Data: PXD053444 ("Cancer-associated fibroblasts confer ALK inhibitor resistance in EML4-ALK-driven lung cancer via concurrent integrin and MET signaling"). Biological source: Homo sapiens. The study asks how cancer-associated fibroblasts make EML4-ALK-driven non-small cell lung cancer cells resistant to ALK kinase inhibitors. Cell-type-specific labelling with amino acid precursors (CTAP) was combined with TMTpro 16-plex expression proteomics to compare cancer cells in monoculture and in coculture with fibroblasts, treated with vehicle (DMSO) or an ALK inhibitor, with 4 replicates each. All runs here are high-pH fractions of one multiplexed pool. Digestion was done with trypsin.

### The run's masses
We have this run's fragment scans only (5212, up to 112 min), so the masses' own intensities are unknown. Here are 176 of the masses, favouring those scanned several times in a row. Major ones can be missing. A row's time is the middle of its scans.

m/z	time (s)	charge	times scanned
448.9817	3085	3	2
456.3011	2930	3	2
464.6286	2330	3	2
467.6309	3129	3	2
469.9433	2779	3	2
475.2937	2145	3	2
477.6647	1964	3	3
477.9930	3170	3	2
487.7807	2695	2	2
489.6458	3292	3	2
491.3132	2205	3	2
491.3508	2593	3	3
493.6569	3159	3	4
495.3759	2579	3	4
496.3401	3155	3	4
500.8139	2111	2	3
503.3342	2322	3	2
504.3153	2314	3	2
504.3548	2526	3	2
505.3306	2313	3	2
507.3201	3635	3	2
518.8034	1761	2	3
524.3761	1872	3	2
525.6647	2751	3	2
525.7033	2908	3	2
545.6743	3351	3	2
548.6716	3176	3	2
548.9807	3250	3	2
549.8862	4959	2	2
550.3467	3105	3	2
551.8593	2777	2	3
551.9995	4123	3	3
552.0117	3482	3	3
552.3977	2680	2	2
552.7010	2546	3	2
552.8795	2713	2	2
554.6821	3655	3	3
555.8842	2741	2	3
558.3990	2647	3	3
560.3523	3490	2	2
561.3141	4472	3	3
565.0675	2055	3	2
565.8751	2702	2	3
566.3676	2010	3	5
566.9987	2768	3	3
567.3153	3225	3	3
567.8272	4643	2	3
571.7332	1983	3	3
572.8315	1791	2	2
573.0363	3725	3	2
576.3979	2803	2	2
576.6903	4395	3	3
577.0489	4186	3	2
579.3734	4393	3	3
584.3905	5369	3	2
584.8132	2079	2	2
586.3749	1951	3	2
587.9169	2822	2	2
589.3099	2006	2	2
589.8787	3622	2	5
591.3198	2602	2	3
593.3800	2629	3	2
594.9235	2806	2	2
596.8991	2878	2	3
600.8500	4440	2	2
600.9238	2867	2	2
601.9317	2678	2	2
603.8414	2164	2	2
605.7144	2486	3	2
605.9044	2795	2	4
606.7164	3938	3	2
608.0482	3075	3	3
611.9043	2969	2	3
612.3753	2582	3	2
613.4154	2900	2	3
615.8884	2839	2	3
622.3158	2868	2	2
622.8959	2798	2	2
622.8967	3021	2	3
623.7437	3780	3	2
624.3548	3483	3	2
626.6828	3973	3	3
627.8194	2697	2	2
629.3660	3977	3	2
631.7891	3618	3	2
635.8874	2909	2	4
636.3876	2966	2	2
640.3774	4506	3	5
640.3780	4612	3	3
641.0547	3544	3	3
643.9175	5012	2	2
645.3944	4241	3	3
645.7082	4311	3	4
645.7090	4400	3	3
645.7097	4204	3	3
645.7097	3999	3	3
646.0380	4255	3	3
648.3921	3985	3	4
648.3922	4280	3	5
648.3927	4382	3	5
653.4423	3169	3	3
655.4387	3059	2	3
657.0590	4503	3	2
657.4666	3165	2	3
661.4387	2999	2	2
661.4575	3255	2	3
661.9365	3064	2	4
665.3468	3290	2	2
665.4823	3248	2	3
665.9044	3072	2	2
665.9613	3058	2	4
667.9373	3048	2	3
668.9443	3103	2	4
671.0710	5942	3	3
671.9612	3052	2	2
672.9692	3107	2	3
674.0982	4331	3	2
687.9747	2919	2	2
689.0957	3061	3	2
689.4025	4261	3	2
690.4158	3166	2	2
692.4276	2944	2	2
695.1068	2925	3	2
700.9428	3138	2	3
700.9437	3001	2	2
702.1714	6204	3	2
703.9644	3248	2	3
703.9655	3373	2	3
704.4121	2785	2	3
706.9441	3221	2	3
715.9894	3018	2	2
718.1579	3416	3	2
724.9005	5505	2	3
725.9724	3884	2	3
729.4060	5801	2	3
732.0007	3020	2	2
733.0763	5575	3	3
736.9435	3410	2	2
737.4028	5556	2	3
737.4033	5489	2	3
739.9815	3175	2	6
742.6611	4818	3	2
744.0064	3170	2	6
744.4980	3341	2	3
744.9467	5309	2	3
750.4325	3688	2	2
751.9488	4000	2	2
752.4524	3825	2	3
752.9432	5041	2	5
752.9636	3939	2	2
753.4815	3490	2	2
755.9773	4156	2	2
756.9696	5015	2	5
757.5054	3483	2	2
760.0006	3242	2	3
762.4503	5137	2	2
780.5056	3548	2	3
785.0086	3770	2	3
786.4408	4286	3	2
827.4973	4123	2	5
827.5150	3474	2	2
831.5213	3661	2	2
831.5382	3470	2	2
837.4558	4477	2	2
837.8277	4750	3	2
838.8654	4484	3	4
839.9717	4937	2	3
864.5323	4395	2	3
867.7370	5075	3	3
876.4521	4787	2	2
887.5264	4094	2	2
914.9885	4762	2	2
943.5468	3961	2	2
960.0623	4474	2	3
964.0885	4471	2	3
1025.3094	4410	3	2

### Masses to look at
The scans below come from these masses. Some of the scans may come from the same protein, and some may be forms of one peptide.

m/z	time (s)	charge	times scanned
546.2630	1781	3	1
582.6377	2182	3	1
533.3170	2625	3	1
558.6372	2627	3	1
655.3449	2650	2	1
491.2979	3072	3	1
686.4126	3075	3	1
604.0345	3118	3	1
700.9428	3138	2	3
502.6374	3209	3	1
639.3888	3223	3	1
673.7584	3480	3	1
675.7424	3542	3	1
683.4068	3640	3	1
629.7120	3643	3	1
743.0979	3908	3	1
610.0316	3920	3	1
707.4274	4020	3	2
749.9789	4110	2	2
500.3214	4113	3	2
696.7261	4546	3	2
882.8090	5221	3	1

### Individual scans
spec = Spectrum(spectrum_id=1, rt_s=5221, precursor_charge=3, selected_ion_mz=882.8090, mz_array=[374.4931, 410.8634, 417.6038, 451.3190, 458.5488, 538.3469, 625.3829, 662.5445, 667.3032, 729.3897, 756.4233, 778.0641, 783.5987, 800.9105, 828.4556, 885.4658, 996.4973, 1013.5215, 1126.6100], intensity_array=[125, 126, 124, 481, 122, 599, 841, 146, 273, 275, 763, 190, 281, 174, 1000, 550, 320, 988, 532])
Identified fragments:
ion	m/z
b4	828.46
y6	1013.52
y3	625.38
y4	756.42
y2	538.35
y5	885.47
y7	1126.61
y1	451.32
y6-NH3	996.50
b3	729.39
Interpretation: [TMTpro]-YFNVHELEALLQEMSSK[TMTpro] - 99%

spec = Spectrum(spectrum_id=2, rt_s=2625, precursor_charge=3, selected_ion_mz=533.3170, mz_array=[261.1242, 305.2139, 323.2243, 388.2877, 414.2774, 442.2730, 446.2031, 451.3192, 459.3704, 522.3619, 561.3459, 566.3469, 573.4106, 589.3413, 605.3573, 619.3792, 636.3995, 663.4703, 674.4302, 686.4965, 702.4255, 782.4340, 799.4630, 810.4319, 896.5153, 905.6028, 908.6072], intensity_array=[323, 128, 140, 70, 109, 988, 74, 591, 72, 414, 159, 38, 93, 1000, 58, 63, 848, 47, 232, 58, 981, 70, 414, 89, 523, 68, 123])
Identified fragments:
ion	m/z
b2	589.34
b1	442.27
b3	702.43
y3	636.40
y1	451.32
y5	896.52
y2	522.36
internal PY	261.12
a3	674.43
a2	561.35
whole tag	305.21
a1	414.28
internal PYNA	446.20
y4-NH3	782.43
y3-NH3	619.38
Interpretation: [TMTpro]-HFIPYNAK[TMTpro] - 99%

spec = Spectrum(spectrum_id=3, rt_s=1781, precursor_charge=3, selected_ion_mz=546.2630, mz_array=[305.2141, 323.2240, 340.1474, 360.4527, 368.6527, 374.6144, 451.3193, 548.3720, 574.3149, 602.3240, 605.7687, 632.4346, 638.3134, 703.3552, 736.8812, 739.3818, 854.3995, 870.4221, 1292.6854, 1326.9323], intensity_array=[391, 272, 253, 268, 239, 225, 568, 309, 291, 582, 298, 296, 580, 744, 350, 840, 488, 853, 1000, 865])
Identified fragments:
ion	m/z
y7	870.42
y6	739.38
b4-CH4SO	703.36
y5	602.32
b3	638.31
whole tag	305.21
b3-CH4SO	574.31
Interpretation: [TMTpro]-EM[Oxidation]GEMHRELNA - 90%

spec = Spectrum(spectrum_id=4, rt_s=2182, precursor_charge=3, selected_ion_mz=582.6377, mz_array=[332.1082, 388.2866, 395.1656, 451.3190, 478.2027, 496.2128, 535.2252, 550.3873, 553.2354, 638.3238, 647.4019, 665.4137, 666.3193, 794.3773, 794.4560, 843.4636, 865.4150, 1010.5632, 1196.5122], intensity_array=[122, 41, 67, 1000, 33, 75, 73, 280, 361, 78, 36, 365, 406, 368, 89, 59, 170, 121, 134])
Identified fragments:
ion	m/z
y1	451.32
b6	666.32
b7	794.38
y3	665.41
b5	553.24
y2	550.39
b8	865.42
b11	1196.51
internal SED	332.11
y4	794.46
a6	638.32
b4	496.21
b5-H2O	535.23
b3	395.17
y3-H2O	647.40
b4-H2O	478.20
Interpretation: [Acetyl]-SHQTGIQASEDVK[TMTpro] - 99%

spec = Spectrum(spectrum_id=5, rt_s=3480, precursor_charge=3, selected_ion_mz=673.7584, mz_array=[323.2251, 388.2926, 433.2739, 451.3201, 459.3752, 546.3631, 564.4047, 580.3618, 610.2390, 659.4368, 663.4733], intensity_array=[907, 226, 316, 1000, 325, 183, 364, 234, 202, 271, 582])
Identified fragments:
ion	m/z
y1	451.32
y3	663.47
y2	564.40
b1	433.27
b3	659.44
b2	546.36
Interpretation: [TMTpro]-QLIQRLNADVLK[TMTpro] - 99%

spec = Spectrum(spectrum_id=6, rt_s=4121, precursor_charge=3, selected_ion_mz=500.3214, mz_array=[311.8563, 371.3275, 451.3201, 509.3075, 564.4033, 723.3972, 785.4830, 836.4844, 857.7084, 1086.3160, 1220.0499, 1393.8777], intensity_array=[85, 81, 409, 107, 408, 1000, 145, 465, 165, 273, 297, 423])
Identified fragments:
ion	m/z
b4	723.40
b5	836.48
y1	451.32
y2	564.40
b2	509.31
Interpretation: [TMTpro]-GFVDLVIK[TMTpro] - 99%

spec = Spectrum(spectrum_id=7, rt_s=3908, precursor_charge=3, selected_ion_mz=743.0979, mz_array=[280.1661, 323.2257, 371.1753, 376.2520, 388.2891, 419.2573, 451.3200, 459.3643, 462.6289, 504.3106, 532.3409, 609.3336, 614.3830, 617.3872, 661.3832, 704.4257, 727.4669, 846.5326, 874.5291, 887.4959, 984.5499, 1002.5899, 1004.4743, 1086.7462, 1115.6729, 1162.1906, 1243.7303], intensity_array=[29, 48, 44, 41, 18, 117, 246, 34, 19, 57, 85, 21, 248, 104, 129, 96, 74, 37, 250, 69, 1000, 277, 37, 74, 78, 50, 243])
Identified fragments:
ion	m/z
y5	984.55
b7	1002.59
b6	874.53
y2	614.38
y1	451.32
b9	1243.73
b4	704.43
b8	1115.67
y3	727.47
y4	887.50
b2	504.31
internal PC[Carbamidomethyl]L	371.18
b1	376.25
a6	846.53
Interpretation: [TMTpro]-AQLSGLQLQPC[Carbamidomethyl]LYK[TMTpro] - 99%

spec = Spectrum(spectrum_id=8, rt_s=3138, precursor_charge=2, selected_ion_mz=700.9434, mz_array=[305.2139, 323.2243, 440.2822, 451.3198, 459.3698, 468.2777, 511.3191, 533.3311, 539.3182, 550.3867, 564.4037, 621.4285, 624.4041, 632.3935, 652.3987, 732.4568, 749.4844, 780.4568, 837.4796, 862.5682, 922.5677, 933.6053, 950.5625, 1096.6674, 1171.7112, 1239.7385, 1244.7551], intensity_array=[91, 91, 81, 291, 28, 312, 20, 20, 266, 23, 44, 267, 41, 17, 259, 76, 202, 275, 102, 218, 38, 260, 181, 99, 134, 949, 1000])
Identified fragments:
ion	m/z
b1	468.28
y1	451.32
b4	780.46
y3	621.43
b2	539.32
y6	933.61
b3	652.40
y5	862.57
y4	749.48
b6	950.56
b5	837.48
whole tag	305.21
a1	440.28
y4-NH3	732.46
y2	564.40
a3	624.40
a6	922.57
a2	511.32
Interpretation: [TMTpro]-YAIQGLK[TMTpro] - 99%

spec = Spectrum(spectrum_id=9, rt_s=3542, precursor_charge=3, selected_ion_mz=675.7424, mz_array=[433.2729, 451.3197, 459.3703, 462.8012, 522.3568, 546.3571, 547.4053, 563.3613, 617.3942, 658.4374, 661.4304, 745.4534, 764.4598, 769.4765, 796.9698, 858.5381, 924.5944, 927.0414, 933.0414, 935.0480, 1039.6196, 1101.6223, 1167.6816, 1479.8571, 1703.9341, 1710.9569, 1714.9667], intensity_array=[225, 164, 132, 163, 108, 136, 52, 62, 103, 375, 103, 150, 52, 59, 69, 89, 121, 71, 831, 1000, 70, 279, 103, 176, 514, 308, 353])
Identified fragments:
ion	m/z
b7	1101.62
b1	433.27
y10	1479.86
y1	451.32
y5(2+)	462.80
b4	745.45
b2	546.36
y5	924.59
y2	522.36
b3	617.39
y3-NH3	661.43
y7	1167.68
b5	858.54
y6	1039.62
y11(2+)	796.97
Interpretation: [TMTpro]-QIAQLQDFVRAK[TMTpro] - 99%

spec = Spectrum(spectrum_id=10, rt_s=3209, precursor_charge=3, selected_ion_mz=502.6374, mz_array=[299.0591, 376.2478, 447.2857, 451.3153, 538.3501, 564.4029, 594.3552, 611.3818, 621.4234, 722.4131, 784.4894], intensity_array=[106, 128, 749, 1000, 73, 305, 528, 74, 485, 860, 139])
Identified fragments:
ion	m/z
y1	451.32
b4	722.41
b2	447.29
b3	594.36
y3	621.42
y2	564.40
y4	784.49
b1	376.25
Interpretation: [TMTpro]-AAFQYGIK[TMTpro] - 99%

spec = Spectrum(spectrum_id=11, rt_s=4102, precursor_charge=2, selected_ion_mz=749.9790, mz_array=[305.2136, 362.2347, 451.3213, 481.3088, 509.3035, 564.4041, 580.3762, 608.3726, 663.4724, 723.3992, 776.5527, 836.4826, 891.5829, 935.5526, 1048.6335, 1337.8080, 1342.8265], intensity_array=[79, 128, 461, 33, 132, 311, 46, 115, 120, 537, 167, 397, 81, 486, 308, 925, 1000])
Same neutral mass as scan 6, at another charge and at about the same time. The peaks in common include that scan's b2, b4, b5, y1 and y2.
Identified fragments:
ion	m/z
b4	723.40
b6	935.55
y1	451.32
b5	836.48
y2	564.40
b7	1048.63
y4	776.55
b2	509.30
b1	362.23
y3	663.47
b3	608.37
y5	891.58
whole tag	305.21
a3	580.38
a2	481.31
Interpretation: [TMTpro]-GFVDLVIK[TMTpro] - 99%

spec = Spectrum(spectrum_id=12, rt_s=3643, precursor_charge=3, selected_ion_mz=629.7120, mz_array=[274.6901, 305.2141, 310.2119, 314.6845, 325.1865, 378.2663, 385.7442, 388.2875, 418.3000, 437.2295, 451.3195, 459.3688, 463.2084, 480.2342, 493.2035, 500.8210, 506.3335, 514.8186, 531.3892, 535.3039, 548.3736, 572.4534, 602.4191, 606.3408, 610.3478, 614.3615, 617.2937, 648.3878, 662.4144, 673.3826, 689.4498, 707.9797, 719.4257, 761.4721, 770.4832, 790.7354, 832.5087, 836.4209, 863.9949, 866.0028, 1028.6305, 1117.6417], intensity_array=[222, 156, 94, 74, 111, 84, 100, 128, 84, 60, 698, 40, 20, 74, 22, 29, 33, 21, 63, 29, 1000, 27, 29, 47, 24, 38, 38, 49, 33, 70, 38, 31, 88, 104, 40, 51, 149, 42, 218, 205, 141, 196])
Identified fragments:
ion	m/z
y1	451.32
b8	1117.64
whole tag	305.21
y3(2+)	385.74
b1	418.30
y3	770.48
b4	689.45
b3	602.42
Interpretation: [TMTpro]-LLASIAEDYRK[TMTpro] - 98%

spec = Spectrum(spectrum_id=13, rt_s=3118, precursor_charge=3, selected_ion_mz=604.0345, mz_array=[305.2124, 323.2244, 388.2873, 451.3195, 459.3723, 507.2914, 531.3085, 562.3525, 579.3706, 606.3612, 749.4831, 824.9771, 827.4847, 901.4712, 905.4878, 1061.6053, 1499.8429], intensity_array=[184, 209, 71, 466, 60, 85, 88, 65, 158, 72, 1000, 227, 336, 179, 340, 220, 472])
Identified fragments:
ion	m/z
y4	749.48
y1	451.32
b7	1061.61
whole tag	305.21
b7(2+)	531.31
b2	507.29
b3	606.36
y2-NH3	562.35
Interpretation: [TMTpro]-MAVRLADGLQK[TMTpro] - 99%

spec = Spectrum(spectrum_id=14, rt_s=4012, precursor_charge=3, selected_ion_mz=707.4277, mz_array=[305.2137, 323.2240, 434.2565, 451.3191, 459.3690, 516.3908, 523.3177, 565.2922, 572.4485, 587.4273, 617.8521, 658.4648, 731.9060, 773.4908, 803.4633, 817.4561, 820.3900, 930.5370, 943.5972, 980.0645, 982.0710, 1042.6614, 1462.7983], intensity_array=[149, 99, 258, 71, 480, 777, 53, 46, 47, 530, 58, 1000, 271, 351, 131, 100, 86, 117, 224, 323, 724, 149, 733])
Identified fragments: none
Interpretation: unknown

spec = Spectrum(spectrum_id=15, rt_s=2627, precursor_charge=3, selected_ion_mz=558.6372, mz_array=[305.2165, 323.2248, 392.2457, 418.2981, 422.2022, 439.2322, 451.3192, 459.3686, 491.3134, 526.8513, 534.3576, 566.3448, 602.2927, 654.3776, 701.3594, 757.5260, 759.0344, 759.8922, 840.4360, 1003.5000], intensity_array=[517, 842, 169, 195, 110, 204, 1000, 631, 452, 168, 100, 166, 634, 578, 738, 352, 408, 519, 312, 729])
Identified fragments:
ion	m/z
y5	701.36
y7-NH3	1003.50
y4	602.29
b3	654.38
whole tag	305.22
b2	491.31
y6-NH3	840.44
y3	439.23
b1	392.25
y3-NH3	422.20
Interpretation: [TMTpro]-SVYYRVYYTR - 99%

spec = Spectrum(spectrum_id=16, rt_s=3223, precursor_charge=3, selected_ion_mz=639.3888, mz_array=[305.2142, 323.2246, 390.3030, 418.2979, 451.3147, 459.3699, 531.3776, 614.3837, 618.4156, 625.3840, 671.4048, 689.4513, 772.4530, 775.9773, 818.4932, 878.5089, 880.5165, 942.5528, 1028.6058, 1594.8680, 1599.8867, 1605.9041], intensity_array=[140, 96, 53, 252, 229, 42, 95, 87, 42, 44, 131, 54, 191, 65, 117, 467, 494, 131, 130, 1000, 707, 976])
Identified fragments:
ion	m/z
b1	418.30
y1	451.31
y4	772.45
whole tag	305.21
y6	942.55
y3	671.40
b7-NH3	1028.61
b5	818.49
b2	531.38
y2	614.38
b4	689.45
a1	390.30
b3	618.42
Interpretation: [TMTpro]-LLSAERAVTGYK[TMTpro] - 99%

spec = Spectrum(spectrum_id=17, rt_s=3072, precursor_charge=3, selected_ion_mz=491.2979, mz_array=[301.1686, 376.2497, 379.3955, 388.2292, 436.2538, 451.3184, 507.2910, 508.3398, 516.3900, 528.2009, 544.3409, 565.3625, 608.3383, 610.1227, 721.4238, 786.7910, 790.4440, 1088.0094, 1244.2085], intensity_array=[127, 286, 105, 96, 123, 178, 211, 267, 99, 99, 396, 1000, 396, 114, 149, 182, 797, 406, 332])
Identified fragments:
ion	m/z
y3	565.36
b5-H2O	790.44
b3	608.34
y2	508.34
b2	507.29
y1	451.32
b4	721.42
b1	436.25
Interpretation: [TMTpro]-MATLSVGGK[TMTpro] - 99%

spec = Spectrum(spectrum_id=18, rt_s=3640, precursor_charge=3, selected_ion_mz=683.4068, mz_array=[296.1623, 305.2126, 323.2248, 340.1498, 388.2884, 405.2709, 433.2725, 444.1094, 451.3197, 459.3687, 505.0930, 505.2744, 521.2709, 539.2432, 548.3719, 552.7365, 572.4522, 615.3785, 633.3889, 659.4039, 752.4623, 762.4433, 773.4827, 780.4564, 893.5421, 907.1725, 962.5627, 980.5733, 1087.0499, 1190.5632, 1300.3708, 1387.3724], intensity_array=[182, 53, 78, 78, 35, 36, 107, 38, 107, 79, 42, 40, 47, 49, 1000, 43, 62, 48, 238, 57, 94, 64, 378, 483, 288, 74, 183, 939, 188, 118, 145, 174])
Identified fragments:
ion	m/z
y2	548.37
b6	980.57
b4	780.46
y4	773.48
b5	893.54
b3	633.39
b6-H2O	962.56
internal PPT	296.16
b1	433.27
y1	451.32
a4	752.46
b4-H2O	762.44
y3-NH3	659.40
whole tag	305.21
b3-H2O	615.38
internal PPTPQ	521.27
Interpretation: [TMTpro]-QLSFISPPTPQPK[TMTpro] - 99%

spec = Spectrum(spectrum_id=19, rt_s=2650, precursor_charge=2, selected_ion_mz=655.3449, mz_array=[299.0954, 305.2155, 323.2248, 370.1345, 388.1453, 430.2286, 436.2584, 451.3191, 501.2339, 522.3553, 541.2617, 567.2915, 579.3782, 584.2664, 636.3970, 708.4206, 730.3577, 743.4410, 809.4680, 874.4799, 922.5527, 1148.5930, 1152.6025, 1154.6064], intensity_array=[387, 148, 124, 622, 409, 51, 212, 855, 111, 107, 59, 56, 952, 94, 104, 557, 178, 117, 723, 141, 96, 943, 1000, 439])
Identified fragments: none
Interpretation: not identified

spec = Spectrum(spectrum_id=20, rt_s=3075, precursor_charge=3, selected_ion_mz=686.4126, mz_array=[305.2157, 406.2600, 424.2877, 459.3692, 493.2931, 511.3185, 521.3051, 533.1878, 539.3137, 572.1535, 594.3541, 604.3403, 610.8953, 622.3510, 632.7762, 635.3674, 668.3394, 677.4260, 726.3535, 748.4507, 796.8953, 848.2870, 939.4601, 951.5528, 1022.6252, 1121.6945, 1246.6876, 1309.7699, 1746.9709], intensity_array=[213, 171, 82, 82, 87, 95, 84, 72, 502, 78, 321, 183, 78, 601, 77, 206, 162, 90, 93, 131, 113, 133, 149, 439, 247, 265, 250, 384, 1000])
Identified fragments:
ion	m/z
y10	1309.77
y8	1121.69
y7	1022.63
whole tag	305.22
b4	635.37
b1	406.26
b5	748.45
y3-NH3	677.43
b2	493.29
Interpretation: [TMTpro]-TSAALSTVGSAISRK[TMTpro] - 90%

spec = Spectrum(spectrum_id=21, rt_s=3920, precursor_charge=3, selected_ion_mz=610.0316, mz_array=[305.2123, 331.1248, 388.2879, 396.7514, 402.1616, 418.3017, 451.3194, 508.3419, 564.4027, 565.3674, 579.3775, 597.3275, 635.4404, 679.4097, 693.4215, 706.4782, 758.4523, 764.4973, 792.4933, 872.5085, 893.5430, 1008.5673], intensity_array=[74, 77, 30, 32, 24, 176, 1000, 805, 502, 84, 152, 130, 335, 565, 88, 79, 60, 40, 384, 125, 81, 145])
Identified fragments:
ion	m/z
y1	451.32
b3	679.41
y2	564.40
b4	792.49
y3	635.44
b1	418.30
b6	1008.57
b2	565.37
b5	893.54
y4	706.48
internal TDN	331.12
whole tag	305.21
a4	764.50
internal TDNA	402.16
Interpretation: [TMTpro]-IFNITDNAAIK[TMTpro] - 99%

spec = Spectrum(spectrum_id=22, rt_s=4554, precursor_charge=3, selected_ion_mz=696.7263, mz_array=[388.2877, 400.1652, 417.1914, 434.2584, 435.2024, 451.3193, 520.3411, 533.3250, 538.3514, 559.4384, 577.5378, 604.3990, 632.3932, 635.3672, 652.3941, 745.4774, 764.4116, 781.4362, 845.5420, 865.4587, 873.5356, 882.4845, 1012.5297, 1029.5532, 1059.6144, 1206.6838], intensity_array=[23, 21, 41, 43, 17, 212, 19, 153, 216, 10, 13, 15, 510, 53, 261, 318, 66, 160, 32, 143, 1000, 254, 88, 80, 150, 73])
Identified fragments:
ion	m/z
b5	873.54
b3	632.39
b4	745.48
y3	652.39
y5	882.48
y2	538.35
y1	451.32
y4	781.44
b2	533.33
b6	1059.61
y5-NH3	865.46
y6-NH3	1012.53
y6	1029.55
b7	1206.68
y4-NH3	764.41
y3-NH3	635.37
b1	434.26
internal WFT-H2O	417.19
a5	845.54
y2-H2O	520.34
internal WFT	435.20
a3	604.40
Interpretation: [TMTpro]-EVVLQWFTENSK[TMTpro] - 99%

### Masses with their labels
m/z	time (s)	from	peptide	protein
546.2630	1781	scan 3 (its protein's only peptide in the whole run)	[TMTpro]-EM[Oxidation]GEMHRELNA	EPCAM (rests on one peptide)
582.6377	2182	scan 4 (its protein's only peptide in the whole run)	[Acetyl]-SHQTGIQASEDVK[TMTpro]	TWF1 (rests on one peptide)
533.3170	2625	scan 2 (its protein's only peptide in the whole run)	[TMTpro]-HFIPYNAK[TMTpro]	GULP1 (rests on one peptide)
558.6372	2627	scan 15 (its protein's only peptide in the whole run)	[TMTpro]-SVYYRVYYTR	ACBD3 (rests on one peptide)
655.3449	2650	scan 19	no label	-
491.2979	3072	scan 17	[TMTpro]-MATLSVGGK[TMTpro]	MRPL3
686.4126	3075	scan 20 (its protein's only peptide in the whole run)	[TMTpro]-TSAALSTVGSAISRK[TMTpro]	TPD52L2 (rests on one peptide)
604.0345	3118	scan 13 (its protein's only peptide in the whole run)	[TMTpro]-MAVRLADGLQK[TMTpro]	JUP (rests on one peptide)
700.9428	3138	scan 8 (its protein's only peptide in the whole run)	[TMTpro]-YAIQGLK[TMTpro]	MMP14 (rests on one peptide)
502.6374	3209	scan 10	[TMTpro]-AAFQYGIK[TMTpro]	IK
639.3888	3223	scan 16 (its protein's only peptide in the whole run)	[TMTpro]-LLSAERAVTGYK[TMTpro]	PLEC (rests on one peptide)
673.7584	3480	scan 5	[TMTpro]-QLIQRLNADVLK[TMTpro]	GAPVD1
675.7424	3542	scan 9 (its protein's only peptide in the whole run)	[TMTpro]-QIAQLQDFVRAK[TMTpro]	STX5 (rests on one peptide)
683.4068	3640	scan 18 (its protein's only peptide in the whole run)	[TMTpro]-QLSFISPPTPQPK[TMTpro]	PRPF3 (rests on one peptide)
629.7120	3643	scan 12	[TMTpro]-LLASIAEDYRK[TMTpro]	GAPVD1
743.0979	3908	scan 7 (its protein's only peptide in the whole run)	[TMTpro]-AQLSGLQLQPC[Carbamidomethyl]LYK[TMTpro]	RRP8 (rests on one peptide)
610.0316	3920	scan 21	[TMTpro]-IFNITDNAAIK[TMTpro]	MRPL3
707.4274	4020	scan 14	no label	-
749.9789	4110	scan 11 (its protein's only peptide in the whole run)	[TMTpro]-GFVDLVIK[TMTpro]	CYB5R3 (rests on one peptide)
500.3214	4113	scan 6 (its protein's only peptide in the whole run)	[TMTpro]-GFVDLVIK[TMTpro]	CYB5R3 (rests on one peptide)
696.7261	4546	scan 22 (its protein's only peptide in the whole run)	[TMTpro]-EVVLQWFTENSK[TMTpro]	ANPEP (rests on one peptide)
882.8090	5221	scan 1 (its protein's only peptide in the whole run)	[TMTpro]-YFNVHELEALLQEMSSK[TMTpro]	MIA3 (rests on one peptide)

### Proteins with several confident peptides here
- Scans 5 and 12: 2 peptides of GTPase-activating protein and VPS9 domain-containing protein 1 (GAPVD1, Q14C86). These scans cover residues 25-36 and 1199-1209 of its 1478 residues.
- Scans 17 and 21: 2 peptides of Large ribosomal subunit protein uL3m (MRPL3, P09001). These scans cover residues 142-150 and 178-188 of its 348 residues.